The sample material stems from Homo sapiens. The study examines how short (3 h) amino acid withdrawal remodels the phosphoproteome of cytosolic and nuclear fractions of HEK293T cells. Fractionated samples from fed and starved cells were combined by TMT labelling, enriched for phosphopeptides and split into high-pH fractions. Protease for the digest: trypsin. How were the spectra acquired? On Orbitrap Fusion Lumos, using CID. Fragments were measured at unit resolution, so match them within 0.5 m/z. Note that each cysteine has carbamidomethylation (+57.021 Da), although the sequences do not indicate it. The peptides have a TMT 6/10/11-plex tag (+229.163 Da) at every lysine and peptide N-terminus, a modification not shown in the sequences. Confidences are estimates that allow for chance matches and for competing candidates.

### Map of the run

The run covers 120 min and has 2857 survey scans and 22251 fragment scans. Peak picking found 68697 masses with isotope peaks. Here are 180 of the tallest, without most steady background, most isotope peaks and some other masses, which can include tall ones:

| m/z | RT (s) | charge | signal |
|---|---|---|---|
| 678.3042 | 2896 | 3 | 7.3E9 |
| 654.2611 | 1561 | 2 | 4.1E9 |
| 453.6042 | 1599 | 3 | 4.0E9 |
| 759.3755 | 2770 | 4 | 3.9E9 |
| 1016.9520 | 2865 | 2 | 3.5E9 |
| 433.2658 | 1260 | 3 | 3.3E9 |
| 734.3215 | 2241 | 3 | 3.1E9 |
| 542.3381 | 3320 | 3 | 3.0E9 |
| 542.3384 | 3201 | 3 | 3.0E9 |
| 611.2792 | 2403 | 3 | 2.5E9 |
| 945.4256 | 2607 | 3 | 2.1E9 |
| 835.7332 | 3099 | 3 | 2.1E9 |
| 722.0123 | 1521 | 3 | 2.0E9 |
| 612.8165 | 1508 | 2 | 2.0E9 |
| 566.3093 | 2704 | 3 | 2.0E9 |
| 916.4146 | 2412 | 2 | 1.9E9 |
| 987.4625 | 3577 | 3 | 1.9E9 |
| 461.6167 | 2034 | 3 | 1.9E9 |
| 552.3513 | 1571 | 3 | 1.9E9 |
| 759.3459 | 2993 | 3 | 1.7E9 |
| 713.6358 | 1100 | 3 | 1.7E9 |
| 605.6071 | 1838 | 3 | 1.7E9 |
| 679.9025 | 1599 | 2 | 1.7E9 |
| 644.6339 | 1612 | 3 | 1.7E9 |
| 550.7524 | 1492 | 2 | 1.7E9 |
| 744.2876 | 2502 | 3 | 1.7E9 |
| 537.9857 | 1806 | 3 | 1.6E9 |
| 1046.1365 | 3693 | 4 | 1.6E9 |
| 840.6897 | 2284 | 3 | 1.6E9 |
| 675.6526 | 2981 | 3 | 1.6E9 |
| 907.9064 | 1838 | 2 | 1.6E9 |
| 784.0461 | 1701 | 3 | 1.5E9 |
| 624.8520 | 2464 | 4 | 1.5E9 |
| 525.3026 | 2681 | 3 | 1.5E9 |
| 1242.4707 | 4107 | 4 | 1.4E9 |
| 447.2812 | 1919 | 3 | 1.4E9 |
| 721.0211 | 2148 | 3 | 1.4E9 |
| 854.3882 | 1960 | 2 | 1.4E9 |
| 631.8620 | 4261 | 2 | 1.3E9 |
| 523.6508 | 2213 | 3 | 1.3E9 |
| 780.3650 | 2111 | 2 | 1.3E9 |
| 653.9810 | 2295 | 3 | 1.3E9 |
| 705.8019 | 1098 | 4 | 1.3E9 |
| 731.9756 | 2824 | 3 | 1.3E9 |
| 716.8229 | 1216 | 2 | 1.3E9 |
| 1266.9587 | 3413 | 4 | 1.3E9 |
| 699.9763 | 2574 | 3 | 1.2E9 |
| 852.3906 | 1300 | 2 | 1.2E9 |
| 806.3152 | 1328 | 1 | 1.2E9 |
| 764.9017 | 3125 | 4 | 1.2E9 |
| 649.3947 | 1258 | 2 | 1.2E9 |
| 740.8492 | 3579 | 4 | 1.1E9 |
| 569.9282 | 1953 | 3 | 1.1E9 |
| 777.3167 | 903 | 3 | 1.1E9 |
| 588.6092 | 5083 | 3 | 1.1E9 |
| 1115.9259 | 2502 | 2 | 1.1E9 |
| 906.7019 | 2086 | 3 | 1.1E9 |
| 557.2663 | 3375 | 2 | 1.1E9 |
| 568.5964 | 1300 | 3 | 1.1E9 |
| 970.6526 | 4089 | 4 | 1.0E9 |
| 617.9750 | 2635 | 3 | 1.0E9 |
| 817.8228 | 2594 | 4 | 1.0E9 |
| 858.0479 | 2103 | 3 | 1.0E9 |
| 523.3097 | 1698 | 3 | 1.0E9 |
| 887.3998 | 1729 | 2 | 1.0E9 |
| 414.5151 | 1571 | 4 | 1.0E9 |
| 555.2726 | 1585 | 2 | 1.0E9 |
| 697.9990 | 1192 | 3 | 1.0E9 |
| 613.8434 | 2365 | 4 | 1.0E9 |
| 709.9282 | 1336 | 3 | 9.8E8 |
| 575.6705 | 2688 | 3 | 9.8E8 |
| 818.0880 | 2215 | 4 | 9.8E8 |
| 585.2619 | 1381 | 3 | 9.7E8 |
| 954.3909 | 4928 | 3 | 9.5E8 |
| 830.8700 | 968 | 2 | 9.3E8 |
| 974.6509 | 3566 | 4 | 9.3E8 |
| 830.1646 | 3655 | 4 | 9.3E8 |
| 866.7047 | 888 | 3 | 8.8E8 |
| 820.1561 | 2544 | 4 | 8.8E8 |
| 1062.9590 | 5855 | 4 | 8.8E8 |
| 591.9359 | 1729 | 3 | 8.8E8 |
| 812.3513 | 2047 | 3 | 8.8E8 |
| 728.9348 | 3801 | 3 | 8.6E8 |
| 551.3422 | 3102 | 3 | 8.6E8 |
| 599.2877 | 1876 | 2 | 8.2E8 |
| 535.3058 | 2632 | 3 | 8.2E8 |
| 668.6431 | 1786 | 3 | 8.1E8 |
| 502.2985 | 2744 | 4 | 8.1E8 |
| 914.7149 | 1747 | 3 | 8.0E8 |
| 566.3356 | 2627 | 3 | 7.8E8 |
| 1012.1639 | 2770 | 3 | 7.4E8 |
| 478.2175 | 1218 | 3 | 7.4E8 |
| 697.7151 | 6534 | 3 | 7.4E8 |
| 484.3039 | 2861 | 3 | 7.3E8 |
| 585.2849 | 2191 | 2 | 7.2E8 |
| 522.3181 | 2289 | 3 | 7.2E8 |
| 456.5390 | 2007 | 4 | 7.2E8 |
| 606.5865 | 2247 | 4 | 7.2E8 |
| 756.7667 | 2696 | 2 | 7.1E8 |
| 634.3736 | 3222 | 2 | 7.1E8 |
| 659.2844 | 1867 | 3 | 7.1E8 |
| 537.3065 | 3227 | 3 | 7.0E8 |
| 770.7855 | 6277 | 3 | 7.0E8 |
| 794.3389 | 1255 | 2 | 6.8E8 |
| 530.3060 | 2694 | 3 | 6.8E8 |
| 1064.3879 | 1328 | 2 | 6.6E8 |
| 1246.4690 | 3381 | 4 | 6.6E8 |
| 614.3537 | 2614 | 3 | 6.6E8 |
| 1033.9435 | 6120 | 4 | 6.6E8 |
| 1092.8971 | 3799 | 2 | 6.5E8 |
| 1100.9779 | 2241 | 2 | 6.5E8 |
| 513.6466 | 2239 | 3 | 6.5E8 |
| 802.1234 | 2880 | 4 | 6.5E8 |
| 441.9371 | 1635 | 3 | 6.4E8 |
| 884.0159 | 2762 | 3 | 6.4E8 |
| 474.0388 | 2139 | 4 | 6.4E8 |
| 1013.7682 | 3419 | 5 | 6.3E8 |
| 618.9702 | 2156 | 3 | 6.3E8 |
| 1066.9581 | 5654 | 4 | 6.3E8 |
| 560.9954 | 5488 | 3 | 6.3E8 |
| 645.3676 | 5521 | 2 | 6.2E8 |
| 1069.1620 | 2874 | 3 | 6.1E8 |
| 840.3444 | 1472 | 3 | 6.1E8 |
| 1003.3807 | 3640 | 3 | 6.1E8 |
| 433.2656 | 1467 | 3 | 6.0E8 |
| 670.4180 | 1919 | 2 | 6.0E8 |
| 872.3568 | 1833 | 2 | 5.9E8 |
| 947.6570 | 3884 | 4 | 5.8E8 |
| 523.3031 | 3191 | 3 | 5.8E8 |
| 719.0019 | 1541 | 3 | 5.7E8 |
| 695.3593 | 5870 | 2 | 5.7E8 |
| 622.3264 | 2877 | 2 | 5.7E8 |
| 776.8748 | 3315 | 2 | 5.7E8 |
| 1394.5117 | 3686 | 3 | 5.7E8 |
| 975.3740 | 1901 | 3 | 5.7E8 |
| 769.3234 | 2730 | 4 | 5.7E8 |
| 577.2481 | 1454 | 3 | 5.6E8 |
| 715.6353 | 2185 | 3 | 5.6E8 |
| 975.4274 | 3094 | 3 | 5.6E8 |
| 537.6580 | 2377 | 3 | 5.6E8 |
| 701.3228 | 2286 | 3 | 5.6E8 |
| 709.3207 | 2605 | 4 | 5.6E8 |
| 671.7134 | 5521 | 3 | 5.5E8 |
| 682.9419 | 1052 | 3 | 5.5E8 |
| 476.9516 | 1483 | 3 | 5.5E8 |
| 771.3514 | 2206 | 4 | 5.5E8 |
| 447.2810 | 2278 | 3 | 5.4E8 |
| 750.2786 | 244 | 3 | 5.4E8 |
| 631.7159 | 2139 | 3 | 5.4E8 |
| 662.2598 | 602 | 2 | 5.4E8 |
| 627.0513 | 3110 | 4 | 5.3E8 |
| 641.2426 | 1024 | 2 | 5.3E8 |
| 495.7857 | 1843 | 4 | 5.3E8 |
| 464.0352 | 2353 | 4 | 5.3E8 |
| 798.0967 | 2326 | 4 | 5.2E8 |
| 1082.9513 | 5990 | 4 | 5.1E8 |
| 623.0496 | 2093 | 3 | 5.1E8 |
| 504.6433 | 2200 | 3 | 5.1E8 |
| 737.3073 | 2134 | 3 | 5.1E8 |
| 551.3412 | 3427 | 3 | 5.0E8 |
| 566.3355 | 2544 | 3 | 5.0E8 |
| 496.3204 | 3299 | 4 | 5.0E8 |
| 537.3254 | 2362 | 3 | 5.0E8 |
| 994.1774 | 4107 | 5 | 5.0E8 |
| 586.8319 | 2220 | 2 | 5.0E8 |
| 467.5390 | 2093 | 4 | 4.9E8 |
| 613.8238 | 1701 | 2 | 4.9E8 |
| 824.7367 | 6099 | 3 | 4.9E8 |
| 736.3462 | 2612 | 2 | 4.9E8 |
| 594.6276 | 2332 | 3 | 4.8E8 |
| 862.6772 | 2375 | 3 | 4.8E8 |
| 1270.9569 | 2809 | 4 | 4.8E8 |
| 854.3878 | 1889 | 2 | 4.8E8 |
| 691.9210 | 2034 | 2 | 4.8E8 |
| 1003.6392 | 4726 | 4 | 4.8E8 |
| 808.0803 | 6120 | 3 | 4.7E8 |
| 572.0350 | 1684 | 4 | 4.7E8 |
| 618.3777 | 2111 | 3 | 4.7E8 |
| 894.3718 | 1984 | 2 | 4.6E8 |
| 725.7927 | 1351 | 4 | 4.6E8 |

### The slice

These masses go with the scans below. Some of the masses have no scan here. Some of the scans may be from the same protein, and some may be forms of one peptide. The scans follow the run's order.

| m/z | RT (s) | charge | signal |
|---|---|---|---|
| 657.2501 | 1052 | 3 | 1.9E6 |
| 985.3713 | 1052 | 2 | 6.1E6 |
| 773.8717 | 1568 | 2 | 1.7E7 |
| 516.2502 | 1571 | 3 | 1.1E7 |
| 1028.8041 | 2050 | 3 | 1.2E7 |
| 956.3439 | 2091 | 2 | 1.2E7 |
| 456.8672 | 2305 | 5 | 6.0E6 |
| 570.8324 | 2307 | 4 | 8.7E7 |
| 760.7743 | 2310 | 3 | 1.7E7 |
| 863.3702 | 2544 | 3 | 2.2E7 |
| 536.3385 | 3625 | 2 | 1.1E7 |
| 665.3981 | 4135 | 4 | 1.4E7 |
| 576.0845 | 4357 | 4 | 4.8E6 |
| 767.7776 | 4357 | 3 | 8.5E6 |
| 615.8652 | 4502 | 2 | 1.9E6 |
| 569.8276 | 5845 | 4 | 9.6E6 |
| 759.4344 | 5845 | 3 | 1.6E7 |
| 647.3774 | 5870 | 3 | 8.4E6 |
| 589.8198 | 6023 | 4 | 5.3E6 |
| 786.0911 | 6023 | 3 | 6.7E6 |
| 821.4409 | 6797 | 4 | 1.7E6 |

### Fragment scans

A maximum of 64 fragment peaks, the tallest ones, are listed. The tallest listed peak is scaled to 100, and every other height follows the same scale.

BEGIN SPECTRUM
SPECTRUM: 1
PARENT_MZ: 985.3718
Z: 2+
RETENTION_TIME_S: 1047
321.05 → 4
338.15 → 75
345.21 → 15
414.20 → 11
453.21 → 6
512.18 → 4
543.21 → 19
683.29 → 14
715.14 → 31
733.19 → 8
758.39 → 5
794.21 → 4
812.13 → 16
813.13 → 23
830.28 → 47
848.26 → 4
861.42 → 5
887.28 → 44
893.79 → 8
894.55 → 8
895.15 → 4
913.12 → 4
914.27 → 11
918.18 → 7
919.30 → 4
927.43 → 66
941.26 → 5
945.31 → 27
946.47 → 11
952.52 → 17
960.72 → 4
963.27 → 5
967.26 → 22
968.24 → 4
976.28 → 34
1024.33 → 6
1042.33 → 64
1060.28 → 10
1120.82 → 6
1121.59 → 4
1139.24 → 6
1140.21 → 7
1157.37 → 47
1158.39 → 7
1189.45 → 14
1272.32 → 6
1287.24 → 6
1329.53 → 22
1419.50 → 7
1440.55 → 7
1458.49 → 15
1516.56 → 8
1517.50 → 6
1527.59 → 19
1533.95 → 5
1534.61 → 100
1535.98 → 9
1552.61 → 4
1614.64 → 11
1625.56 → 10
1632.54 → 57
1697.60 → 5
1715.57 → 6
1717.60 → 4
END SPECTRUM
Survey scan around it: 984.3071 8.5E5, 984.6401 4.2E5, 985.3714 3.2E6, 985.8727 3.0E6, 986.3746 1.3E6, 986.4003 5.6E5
First choice: DS[+79.9663]EGDDTEETEDYR (confidence 99%)
Protein: Bcl-2-associated transcription factor 1 (BCLAF1, Q9NYF8)
Fragment ions: 338.15 is y2 | 453.21 is y3 | 683.29 is y5 | 812.13 is y6 | 941.26 is y7 | 1042.33 is y8 | 1157.37 is y9 | 1272.32 is y10 | 1329.53 is y11 | 1458.49 is y12 | 1625.56 is y13 | 345.21 is b1 | 512.18 is b2 | 813.13 is b5 | 1287.24 is b9 | 1632.54 is b12 | 321.05 is y2-NH3 | 794.21 is y6-H2O | 1024.33 is y8-H2O | 1440.55 is y12-H2O | 1527.59 is y13-H3PO4 | 414.20 is b2-H3PO4 | 543.21 is b3-H3PO4 | 715.14 is b5-H3PO4 | 830.28 is b6-H3PO4 | 1060.28 is b8-H3PO4 | 1189.45 is b9-H3PO4 | 1419.50 is b11-H3PO4 | 1534.61 is b12-H3PO4 | 1614.64 is b12-H2O | 1697.60 is b13-H3PO4 | 976.28 is parent-H2O^2

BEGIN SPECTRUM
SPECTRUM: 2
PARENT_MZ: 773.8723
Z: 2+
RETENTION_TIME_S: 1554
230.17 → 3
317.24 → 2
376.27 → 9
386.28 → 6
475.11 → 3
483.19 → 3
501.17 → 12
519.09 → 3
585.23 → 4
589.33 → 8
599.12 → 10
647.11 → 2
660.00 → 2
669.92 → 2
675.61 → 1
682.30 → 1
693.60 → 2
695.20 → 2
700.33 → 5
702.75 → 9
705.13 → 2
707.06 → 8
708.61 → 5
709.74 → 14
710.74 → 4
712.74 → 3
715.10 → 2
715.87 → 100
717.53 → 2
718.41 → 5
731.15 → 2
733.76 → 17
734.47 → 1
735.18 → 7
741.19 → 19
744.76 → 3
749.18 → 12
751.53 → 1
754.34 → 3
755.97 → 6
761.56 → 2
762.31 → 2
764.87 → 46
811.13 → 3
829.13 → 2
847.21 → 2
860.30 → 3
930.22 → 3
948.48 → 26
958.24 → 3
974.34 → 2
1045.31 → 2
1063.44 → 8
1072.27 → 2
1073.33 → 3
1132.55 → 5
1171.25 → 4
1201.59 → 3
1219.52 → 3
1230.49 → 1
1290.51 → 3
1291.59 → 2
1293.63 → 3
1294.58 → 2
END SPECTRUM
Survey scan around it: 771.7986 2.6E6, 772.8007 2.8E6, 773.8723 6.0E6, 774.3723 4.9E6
First choice: SS[+79.9663]DTEENVK (confidence 98%)
Protein: Myc proto-oncogene protein (MYC, P01106)
Fragment ions: 376.27 is y1 | 589.33 is y3 | 718.41 is y4 | 948.48 is y6 | 1063.44 is y7 | 317.24 is b1 | 599.12 is b3 | 829.13 is b5 | 958.24 is b6 | 1072.27 is b7 | 1171.25 is b8 | 1132.55 is y8-H3PO4 | 386.28 is b2-H3PO4 | 501.17 is b3-H3PO4 | 811.13 is b5-H2O | 860.30 is b6-H3PO4 | 974.34 is b7-H3PO4 | 1073.33 is b8-H3PO4 | 764.87 is parent-H2O^2

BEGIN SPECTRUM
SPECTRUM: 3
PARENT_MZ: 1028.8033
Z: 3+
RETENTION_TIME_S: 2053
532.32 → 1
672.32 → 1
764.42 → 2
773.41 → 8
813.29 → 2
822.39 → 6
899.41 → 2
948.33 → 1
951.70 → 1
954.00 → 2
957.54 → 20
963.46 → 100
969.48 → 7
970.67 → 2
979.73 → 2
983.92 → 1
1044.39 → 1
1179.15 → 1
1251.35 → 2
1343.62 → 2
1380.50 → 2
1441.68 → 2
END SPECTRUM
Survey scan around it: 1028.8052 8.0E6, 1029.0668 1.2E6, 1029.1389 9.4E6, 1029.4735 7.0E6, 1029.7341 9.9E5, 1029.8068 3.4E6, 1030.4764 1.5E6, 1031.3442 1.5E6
First choice: IGNS[+79.9663]AFARYPNGVVVHY[+79.9663]FCS[+79.9663]K (confidence 35%); alternatively IGNS[+79.9663]AFARY[+79.9663]PNGVVVHYFCS[+79.9663]K (confidence 10%); alternatively another sequence or form (confidence 55%)
Too few site-determining ions to place the modification firmly.
Protein: Vam6/Vps39-like protein (VPS39, Q96JC1), if the peptide is right
Fragment ions under the best match: 764.42 is y9^2 | 899.41 is b6

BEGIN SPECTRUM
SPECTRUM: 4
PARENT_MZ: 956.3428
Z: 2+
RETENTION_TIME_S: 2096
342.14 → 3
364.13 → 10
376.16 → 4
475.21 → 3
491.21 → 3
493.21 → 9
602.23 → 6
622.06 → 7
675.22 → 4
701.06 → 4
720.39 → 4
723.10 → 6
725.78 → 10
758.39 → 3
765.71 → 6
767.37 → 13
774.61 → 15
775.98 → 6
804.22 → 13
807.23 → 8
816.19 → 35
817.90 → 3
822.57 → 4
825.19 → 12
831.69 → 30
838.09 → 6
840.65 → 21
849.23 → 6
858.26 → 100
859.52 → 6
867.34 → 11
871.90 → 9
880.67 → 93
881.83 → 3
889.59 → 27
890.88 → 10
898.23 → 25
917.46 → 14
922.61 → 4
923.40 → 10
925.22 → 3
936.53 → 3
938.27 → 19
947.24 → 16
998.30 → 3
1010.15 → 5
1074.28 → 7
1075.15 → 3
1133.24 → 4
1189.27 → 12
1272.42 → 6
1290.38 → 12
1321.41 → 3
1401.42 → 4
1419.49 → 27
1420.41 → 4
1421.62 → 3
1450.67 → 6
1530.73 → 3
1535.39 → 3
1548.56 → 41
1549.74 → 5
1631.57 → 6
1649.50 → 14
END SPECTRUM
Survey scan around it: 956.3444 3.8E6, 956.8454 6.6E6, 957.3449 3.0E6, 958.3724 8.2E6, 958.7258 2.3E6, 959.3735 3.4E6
First choice: FNDS[+79.9663]EGDDTEETED (confidence 99%)
Protein: Bcl-2-associated transcription factor 1 (BCLAF1, Q9NYF8)
Fragment ions: 364.13 is y3 | 493.21 is y4 | 622.06 is y5 | 723.10 is y6 | 1010.15 is y9 | 1535.39 is y13 | 491.21 is b2 | 1074.28 is b7 | 1189.27 is b8 | 1290.38 is b9 | 1419.49 is b10 | 1548.56 is b11 | 1649.50 is b12 | 475.21 is y4-H2O | 675.22 is b4-H3PO4 | 804.22 is b5-H3PO4 | 1272.42 is b9-H2O | 1321.41 is b10-H3PO4 | 1401.42 is b10-H2O | 1450.67 is b11-H3PO4 | 1631.57 is b12-H2O | 947.24 is parent-H2O^2 | 1075.15 is b7 M+1 | 1420.41 is b10 M+1 | 1549.74 is b11 M+1

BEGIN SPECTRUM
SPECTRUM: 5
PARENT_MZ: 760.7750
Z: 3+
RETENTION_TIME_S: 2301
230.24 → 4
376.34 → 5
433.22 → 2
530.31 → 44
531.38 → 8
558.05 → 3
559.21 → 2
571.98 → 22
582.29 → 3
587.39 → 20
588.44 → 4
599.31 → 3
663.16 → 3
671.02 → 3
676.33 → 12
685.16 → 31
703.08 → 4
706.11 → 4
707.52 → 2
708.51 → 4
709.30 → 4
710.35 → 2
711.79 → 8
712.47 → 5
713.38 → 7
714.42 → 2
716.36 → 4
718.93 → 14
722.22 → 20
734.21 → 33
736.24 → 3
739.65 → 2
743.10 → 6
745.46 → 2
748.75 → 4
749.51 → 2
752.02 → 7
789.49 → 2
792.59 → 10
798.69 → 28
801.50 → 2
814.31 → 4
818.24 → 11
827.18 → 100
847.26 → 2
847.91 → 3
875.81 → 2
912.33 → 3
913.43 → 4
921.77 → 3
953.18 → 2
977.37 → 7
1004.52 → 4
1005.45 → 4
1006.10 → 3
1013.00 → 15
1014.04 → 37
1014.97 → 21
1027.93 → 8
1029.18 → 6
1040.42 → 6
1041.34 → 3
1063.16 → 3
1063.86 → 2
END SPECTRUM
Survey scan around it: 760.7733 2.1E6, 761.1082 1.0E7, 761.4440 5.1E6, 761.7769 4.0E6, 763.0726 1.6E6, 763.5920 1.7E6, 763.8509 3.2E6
First choice: KPTKPESQS[+79.9663]PGK (confidence 95%)
Protein: BCL-6 corepressor-like protein 1 (BCORL1, Q5H9F3)
Fragment ions: 376.34 is y1 | 433.22 is y2 | 530.31 is y3 | 912.33 is y6 | 587.39 is b1 | 571.98 is b4^2 | 685.16 is b6^2 | 792.59 is b8^2 | 953.18 is b11^2 | 599.31 is y4-H3PO4 | 827.18 is b9-H3PO4^2 | 676.33 is b6-H2O^2 or b6-NH3^2 | 798.69 is y11-H3PO4^2 or y10^2 | 531.38 is y3 M+1 | 588.44 is b1 M+1

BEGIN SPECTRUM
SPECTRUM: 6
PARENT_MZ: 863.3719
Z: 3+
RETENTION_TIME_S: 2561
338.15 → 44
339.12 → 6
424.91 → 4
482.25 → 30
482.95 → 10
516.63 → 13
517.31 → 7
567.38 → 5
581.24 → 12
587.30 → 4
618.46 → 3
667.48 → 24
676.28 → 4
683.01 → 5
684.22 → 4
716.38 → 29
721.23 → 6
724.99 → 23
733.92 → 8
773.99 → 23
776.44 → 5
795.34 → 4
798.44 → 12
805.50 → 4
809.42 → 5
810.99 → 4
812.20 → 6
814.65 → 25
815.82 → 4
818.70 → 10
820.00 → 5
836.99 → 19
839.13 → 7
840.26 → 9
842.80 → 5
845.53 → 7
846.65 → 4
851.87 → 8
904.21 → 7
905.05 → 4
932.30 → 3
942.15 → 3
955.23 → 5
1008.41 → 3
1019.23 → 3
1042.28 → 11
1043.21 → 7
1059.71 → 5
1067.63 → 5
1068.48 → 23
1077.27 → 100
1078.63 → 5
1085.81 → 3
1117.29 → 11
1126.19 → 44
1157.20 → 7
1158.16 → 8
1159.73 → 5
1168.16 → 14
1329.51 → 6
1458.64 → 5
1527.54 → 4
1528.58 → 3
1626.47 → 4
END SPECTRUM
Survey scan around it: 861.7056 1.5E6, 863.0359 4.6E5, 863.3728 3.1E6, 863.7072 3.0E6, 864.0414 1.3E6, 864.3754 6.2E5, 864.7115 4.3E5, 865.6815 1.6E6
Compared with scan 1, this peptide measures about 618.36 Da heavier. Shared peaks include that scan's y2, y5, y6, y8, y9 and y11.
First choice: KFNDS[+79.9663]EGDDTEETEDYR (confidence 99%)
Protein: Bcl-2-associated transcription factor 1 (BCLAF1, Q9NYF8)
Fragment ions: 338.15 is y2 | 683.01 is y5 | 812.20 is y6 | 1042.28 is y8 | 1157.20 is y9 | 1329.51 is y11 | 587.30 is b1 | 482.25 is b4^2 | 773.99 is b9^2 | 1068.48 is b14^2 | 1126.19 is b15^2 | 1527.54 is y13-H3PO4 | 516.63 is b5-H3PO4^2 | 581.24 is b6-H3PO4^2 | 667.48 is b8-H3PO4^2 | 724.99 is b9-H3PO4^2 | 840.26 is b11-H3PO4^2 | 904.21 is b12-H3PO4^2 | 1019.23 is b14-H3PO4^2 | 1077.27 is b15-H3PO4^2 | 716.38 is b8^2 or b2-H2O | 1117.29 is b15-H2O^2 or b15-NH3^2 | 1043.21 is y8 M+1

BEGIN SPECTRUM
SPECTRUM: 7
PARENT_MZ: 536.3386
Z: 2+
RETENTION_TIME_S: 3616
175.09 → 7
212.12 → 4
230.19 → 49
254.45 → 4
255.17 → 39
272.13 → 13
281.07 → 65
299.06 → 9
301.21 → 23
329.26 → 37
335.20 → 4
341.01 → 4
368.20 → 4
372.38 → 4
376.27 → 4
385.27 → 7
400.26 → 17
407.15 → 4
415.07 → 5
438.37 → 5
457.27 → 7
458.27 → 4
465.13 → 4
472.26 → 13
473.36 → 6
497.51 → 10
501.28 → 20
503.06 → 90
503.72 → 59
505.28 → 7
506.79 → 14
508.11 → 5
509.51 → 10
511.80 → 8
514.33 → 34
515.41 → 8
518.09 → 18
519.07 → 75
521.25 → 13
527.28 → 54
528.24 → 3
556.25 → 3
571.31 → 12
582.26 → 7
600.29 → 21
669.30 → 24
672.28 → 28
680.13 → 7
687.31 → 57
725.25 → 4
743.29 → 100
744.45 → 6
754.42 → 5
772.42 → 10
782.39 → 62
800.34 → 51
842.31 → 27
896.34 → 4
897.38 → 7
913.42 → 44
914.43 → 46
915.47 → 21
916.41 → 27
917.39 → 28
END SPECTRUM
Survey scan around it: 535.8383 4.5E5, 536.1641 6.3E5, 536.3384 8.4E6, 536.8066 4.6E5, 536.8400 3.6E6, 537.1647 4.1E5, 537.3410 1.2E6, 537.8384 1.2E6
First choice: VATVSLPR (confidence 99%)
Protein: Trypsin (P00761, Sus scrofa), a common contaminant
Fragment ions: 175.09 is y1 | 272.13 is y2 | 385.27 is y3 | 472.26 is y4 | 571.31 is y5 | 672.28 is y6 | 743.29 is y7 | 329.26 is b1 | 400.26 is b2 | 501.28 is b3 | 600.29 is b4 | 687.31 is b5 | 800.34 is b6 | 897.38 is b7 | 368.20 is y3-NH3 | 725.25 is y7-H2O | 582.26 is b4-H2O | 669.30 is b5-H2O | 782.39 is b6-H2O | 301.21 is a1 | 772.42 is a6 | 527.28 is parent-H2O^2 | 744.45 is y7 M+1

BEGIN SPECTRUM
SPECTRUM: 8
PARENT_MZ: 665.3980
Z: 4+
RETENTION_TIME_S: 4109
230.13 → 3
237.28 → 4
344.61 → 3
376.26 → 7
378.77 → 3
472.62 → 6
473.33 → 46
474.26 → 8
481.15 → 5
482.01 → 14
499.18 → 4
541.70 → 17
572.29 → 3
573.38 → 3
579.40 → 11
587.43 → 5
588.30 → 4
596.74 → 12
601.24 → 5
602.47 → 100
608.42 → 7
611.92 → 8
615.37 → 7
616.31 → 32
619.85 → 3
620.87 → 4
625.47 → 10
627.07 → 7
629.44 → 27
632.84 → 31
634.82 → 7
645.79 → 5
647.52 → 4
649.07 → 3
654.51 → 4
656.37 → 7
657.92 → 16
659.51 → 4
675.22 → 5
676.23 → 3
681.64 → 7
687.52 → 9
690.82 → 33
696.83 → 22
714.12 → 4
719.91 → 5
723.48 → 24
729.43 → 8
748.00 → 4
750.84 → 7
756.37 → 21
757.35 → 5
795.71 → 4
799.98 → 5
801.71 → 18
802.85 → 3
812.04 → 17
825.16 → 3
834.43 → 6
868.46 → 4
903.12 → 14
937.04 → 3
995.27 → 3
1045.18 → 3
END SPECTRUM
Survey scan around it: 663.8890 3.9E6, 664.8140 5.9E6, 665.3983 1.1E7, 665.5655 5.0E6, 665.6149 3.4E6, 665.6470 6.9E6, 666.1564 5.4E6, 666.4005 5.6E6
First choice: KTPSKPPAQLS[+79.9663]PSVPK (confidence 99%)
Protein: DNA repair protein XRCC1 (XRCC1, P18887)
Fragment ions: 376.26 is y1 | 473.33 is y2 | 572.29 is y3 | 659.51 is y4 | 756.37 is y5 | 596.74 is y12^3 | 587.43 is b1 | 748.00 is b8^2 | 812.04 is b9^2 | 541.70 is b9^3 | 579.40 is b10^3 | 903.12 is b11-H3PO4^2 | 602.47 is b11-H3PO4^3 | 995.27 is b13-H3PO4^2 | 657.92 is y14^3 or y10-H2O^2 | 696.83 is b13^3 or b14-H3PO4^3 | 474.26 is y2 M+1 | 757.35 is y5 M+1

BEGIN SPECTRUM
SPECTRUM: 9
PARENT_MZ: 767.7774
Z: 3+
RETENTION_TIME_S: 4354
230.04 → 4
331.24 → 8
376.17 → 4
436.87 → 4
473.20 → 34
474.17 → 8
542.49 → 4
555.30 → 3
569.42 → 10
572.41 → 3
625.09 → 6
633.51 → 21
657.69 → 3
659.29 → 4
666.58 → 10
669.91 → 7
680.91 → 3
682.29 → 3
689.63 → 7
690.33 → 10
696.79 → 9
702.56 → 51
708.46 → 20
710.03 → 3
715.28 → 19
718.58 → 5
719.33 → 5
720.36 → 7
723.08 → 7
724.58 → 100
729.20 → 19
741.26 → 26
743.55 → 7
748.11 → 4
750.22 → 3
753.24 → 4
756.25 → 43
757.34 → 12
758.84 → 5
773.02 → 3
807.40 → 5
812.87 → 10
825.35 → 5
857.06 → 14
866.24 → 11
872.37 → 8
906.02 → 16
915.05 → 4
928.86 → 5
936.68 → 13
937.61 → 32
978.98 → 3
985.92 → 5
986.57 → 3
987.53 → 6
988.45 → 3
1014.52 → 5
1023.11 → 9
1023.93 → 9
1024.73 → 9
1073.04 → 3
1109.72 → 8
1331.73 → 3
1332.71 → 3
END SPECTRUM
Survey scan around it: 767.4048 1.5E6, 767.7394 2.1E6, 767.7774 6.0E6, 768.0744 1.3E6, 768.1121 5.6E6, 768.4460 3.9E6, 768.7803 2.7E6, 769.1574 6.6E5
Relative to scan 8, this peptide measures about 357.25 Da lighter. The peaks in common include that scan's y1, y2, y3, y4 and y5. Shifted by that mass, divided by the ion's charge: scan 8's b9^2 to 633.51 (b8^2 here).
First choice: TPSKPPAQLS[+79.9663]PSVPK (confidence 99%)
Protein: DNA repair protein XRCC1 (XRCC1, P18887)
Fragment ions: 376.17 is y1 | 473.20 is y2 | 572.41 is y3 | 659.29 is y4 | 756.25 is y5 | 715.28 is y11^2 | 937.61 is y13^2 | 985.92 is y14^2 | 331.24 is b1 | 872.37 is b4 | 436.87 is b4^2 | 633.51 is b8^2 | 690.33 is b9^2 | 555.30 is y3-NH3 | 825.35 is y6-H3PO4 | 1331.73 is y11-H3PO4 | 724.58 is b10-H3PO4^2 | 773.02 is b11-H3PO4^2 | 812.87 is b11-H2O^2 | 866.24 is b13-H3PO4^2 | 906.02 is b13-H2O^2 | 569.42 is b7^2 or y9-H3PO4^2 | 666.58 is y10^2 or y11-H3PO4^2 | 474.17 is y2 M+1 | 757.34 is y5 M+1

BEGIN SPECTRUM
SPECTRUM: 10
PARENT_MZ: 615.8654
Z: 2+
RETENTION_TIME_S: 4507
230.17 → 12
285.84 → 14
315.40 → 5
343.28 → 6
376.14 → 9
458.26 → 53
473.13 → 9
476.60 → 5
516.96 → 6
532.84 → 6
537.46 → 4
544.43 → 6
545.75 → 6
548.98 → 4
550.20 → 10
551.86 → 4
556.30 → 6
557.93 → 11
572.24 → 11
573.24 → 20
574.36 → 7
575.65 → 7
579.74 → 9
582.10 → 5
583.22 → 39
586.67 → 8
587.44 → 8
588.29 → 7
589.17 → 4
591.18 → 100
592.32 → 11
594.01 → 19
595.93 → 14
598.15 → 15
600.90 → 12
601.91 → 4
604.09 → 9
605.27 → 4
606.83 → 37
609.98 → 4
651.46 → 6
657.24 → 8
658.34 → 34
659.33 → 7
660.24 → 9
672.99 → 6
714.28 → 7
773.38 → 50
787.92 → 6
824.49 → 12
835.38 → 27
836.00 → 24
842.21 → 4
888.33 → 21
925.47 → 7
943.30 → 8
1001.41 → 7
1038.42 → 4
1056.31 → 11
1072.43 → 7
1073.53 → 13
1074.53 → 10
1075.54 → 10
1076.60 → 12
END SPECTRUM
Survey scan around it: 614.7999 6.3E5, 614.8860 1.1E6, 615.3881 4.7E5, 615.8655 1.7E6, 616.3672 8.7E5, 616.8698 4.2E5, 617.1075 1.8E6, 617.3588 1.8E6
First choice: IDISPSTLR (confidence 99%)
Protein: Bcl-2-associated transcription factor 1 (BCLAF1, Q9NYF8)
Fragment ions: 573.24 is y5 | 660.24 is y6 | 773.38 is y7 | 888.33 is y8 | 343.28 is b1 | 458.26 is b2 | 658.34 is b4 | 556.30 is y5-NH3 | 824.49 is b6-H2O | 925.47 is b7-H2O | 606.83 is parent-H2O^2 | 574.36 is y5 M+1 | 659.33 is b4 M+1

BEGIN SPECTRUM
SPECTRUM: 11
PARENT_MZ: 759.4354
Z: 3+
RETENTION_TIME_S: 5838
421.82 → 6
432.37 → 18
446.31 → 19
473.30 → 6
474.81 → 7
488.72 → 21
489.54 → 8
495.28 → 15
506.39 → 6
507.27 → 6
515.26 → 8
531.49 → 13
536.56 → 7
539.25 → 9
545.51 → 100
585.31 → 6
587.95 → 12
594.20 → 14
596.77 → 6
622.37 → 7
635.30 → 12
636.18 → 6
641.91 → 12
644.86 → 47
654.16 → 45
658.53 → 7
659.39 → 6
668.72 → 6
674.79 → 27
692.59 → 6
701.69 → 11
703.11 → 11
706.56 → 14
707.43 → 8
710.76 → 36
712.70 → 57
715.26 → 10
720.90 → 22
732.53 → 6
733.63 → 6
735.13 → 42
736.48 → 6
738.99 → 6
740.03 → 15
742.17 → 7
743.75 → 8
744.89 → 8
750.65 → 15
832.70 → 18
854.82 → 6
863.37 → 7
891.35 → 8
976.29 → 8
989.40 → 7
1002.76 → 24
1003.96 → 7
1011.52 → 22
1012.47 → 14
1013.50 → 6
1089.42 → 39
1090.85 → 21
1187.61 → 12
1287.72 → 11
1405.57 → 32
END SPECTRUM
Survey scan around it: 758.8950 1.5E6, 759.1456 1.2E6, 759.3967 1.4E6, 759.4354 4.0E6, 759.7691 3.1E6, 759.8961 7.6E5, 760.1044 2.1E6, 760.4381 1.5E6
First choice: KFELLPTPPLS[+79.9663]PSRR (confidence 90%); alternatively KFELLPTPPLSPS[+79.9663]RR (confidence 5%)
Too few site-determining ions to place the modification firmly.
Protein: Myc proto-oncogene protein (MYC, P01106)
Fragment ions under the best match: 515.26 is y4 | 989.40 is y8 | 495.28 is y8^2 | 1187.61 is y10 | 863.37 is b3 | 432.37 is b3^2 | 488.72 is b4^2 | 1287.72 is b7 | 644.86 is b7^2 | 701.69 is b14^3 | 446.31 is y8-H3PO4^2 | 641.91 is y11-H2O^2 | 658.53 is y12-H3PO4^2 | 732.53 is b9-H2O^2 | 832.70 is b11-H3PO4^2 | 1002.76 is b14-H3PO4^2 | 706.56 is a2 | 594.20 is y10^2 or b6^2

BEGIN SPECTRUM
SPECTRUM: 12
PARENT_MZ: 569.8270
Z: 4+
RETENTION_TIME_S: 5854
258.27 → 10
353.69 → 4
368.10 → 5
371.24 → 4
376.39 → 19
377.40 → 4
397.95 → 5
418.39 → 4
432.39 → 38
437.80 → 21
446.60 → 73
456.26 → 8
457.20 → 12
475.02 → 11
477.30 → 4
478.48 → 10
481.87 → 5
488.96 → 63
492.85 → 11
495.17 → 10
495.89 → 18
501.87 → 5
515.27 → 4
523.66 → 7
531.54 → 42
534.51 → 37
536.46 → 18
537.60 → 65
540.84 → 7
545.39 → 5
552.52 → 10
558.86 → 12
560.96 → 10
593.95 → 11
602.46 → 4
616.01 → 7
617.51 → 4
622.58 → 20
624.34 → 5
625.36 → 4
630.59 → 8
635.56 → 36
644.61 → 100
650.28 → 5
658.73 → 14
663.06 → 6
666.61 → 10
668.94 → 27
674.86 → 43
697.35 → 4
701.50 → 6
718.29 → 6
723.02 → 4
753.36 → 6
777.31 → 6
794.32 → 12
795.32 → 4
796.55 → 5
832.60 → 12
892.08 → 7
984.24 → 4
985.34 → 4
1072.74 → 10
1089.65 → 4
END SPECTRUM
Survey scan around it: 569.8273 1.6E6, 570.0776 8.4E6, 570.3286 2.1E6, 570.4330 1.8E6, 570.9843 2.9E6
Same neutral mass as scan 11, in a different charge state and at about the same time. Shared peaks include scan 11's b3^2, b4^2, b7^2, y4 and y8^2.
First choice: KFELLPTPPLS[+79.9663]PSRR (confidence 95%)
Protein: Myc proto-oncogene protein (MYC, P01106)
Fragment ions: 418.39 is y3 | 515.27 is y4 | 258.27 is y4^2 | 495.17 is y8^2 | 432.39 is b3^2 | 488.96 is b4^2 | 593.95 is b6^2 | 644.61 is b7^2 | 697.35 is y6-H3PO4 | 777.31 is y6-H2O | 397.95 is y7-H3PO4^2 | 437.80 is y7-H2O^2 | 658.73 is y12-H3PO4^2 | 723.02 is y13-H3PO4^2 | 796.55 is y14-H3PO4^2 | 531.54 is y14-H3PO4^3 | 1072.74 is b5-NH3 | 635.56 is b7-H2O^2 | 832.60 is b11-H3PO4^2 | 668.94 is b14-H3PO4^3 | 446.60 is y7^2 or y8-H3PO4^2

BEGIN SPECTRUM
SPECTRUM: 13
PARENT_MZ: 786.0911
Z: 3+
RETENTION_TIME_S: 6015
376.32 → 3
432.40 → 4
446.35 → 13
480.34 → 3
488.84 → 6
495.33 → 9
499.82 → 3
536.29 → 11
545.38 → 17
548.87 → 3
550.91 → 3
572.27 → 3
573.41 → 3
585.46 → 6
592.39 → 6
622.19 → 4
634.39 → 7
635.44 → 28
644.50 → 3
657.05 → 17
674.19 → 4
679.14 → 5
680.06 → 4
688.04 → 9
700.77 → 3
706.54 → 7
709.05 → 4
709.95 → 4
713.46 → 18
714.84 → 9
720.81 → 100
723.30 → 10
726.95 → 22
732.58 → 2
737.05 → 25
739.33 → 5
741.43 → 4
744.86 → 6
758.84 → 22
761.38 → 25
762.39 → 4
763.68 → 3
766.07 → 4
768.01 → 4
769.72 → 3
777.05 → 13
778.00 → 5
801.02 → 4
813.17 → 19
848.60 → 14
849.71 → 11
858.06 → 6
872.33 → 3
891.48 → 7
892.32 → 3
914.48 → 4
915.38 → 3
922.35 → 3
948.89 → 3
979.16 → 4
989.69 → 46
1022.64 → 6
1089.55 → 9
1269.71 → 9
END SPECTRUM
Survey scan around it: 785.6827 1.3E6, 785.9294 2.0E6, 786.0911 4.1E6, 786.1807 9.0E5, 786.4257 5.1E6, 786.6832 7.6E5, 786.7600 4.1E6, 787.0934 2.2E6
First choice: KFELLPT[+79.9663]PPLS[+79.9663]PSRR (confidence 75%); alternatively KFELLPT[+79.9663]PPLSPS[+79.9663]RR (confidence 20%)
Too few site-determining ions to place the modification firmly.
Protein: Myc proto-oncogene protein (MYC, P01106)
Fragment ions under the best match: 989.69 is y8 | 495.33 is y8^2 | 634.39 is y10^2 | 1089.55 is b5 | 545.38 is b5^2 | 891.48 is y8-H3PO4 | 446.35 is y8-H3PO4^2 | 1269.71 is b7-H3PO4 | 635.44 is b7-H3PO4^2 | 732.58 is b9-H3PO4^2 | 706.54 is a2

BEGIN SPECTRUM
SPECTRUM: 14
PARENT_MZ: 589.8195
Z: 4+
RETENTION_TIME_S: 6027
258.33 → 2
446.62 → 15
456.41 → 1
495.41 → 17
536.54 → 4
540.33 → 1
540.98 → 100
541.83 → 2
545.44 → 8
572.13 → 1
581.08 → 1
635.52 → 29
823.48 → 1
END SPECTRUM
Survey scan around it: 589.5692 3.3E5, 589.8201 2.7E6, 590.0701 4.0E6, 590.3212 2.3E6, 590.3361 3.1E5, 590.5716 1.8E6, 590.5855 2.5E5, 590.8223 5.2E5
First choice: KFELLPT[+79.9663]PPLS[+79.9663]PSRR (confidence 75%); alternatively KFELLPT[+79.9663]PPLSPS[+79.9663]RR (confidence 10%)
Too few site-determining ions to place the modification firmly.
Protein: Myc proto-oncogene protein (MYC, P01106)
Fragment ions under the best match: 495.41 is y8^2 | 545.44 is b5^2 | 635.52 is b7-H3PO4^2 | 446.62 is y7^2 or y8-H3PO4^2

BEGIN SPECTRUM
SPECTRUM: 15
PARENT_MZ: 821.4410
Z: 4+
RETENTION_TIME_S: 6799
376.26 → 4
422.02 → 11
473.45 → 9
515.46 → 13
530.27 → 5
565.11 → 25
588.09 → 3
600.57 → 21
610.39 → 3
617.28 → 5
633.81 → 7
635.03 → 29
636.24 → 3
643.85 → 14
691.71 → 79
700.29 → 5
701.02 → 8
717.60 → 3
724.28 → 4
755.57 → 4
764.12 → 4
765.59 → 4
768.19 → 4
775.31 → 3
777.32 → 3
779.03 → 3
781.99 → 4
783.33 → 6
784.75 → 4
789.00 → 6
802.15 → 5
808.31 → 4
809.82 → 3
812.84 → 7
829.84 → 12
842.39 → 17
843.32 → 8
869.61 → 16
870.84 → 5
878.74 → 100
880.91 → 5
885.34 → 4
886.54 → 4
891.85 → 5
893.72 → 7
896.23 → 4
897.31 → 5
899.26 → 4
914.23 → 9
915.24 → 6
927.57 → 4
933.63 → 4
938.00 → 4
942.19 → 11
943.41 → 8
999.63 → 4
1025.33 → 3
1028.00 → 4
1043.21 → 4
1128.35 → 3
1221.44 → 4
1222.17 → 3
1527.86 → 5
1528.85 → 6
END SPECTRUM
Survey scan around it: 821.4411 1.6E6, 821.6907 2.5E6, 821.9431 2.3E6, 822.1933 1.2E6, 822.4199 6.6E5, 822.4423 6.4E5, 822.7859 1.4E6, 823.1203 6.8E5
First choice: ASTVLSQIVASIQPPQS[+79.9663]PPETPQSGPK (confidence 98%)
Protein: Inactive tyrosine-protein kinase PEAK1 (PEAK1, Q9H792)
Fragment ions: 376.26 is y1 | 473.45 is y2 | 530.27 is y3 | 617.28 is y4 | 842.39 is y6 | 422.02 is y6^2 | 633.81 is y10^2 | 829.84 is y13^2 | 878.74 is y14^2 | 942.19 is y15^2 | 515.46 is b8^2 | 565.11 is b9^2 | 600.57 is b10^2 | 643.85 is b11^2 | 1527.86 is b13 | 812.84 is b14^2 | 869.61 is y14-H2O^2 | 843.32 is y6 M+1 | 1528.85 is b13 M+1

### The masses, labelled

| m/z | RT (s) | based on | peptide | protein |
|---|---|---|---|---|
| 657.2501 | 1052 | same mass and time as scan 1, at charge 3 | DS[+79.9663]EGDDTEETEDYR | BCLAF1 |
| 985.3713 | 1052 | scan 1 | DS[+79.9663]EGDDTEETEDYR | BCLAF1 |
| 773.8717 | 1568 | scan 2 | SS[+79.9663]DTEENVK | MYC |
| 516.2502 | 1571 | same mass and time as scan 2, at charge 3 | SS[+79.9663]DTEENVK | MYC |
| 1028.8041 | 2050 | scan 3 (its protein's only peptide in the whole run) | IGNS[+79.9663]AFARYPNGVVVHY[+79.9663]FCS[+79.9663]K (only a guess) | VPS39, if the peptide is right (rests on one peptide) |
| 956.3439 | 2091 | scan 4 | FNDS[+79.9663]EGDDTEETED | BCLAF1 |
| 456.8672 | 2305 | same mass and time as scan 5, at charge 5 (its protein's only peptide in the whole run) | KPTKPESQS[+79.9663]PGK | BCORL1 (rests on one peptide) |
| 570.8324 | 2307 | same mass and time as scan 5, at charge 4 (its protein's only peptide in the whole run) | KPTKPESQS[+79.9663]PGK | BCORL1 (rests on one peptide) |
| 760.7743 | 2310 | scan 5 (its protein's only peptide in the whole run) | KPTKPESQS[+79.9663]PGK | BCORL1 (rests on one peptide) |
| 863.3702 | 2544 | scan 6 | KFNDS[+79.9663]EGDDTEETEDYR | BCLAF1 |
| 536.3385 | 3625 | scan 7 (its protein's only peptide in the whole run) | VATVSLPR | Trypsin (P00761) of Sus scrofa, a contaminant (rests on one peptide) |
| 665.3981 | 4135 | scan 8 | KTPSKPPAQLS[+79.9663]PSVPK | XRCC1 |
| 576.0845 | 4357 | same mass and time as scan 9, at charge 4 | TPSKPPAQLS[+79.9663]PSVPK | XRCC1 |
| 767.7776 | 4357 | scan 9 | TPSKPPAQLS[+79.9663]PSVPK | XRCC1 |
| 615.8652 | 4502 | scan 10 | IDISPSTLR | BCLAF1 |
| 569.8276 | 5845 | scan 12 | KFELLPTPPLS[+79.9663]PSRR | MYC |
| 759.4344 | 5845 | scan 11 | KFELLPTPPLS[+79.9663]PSRR (site uncertain) | MYC |
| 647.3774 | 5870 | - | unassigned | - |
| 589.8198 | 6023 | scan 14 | KFELLPT[+79.9663]PPLS[+79.9663]PSRR (site uncertain) | MYC |
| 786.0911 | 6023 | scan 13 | KFELLPT[+79.9663]PPLS[+79.9663]PSRR (site uncertain) | MYC |
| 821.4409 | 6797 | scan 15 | ASTVLSQIVASIQPPQS[+79.9663]PPETPQSGPK | PEAK1 |

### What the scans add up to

- Scans 1, 4, 6 and 10: 4 peptides of Bcl-2-associated transcription factor 1 (BCLAF1, Q9NYF8). These scans cover residues 393-409 and 655-663 of its 920 residues.
- Scans 2, 11, 12, 13 and 14: 2 peptides of Myc proto-oncogene protein (MYC, P01106). These scans cover residues 67-81 and 362-370 of its 454 residues.
- Scans 8 and 9: 2 peptides of DNA repair protein XRCC1 (XRCC1, P18887). These scans cover residues 256-271 of its 633 residues.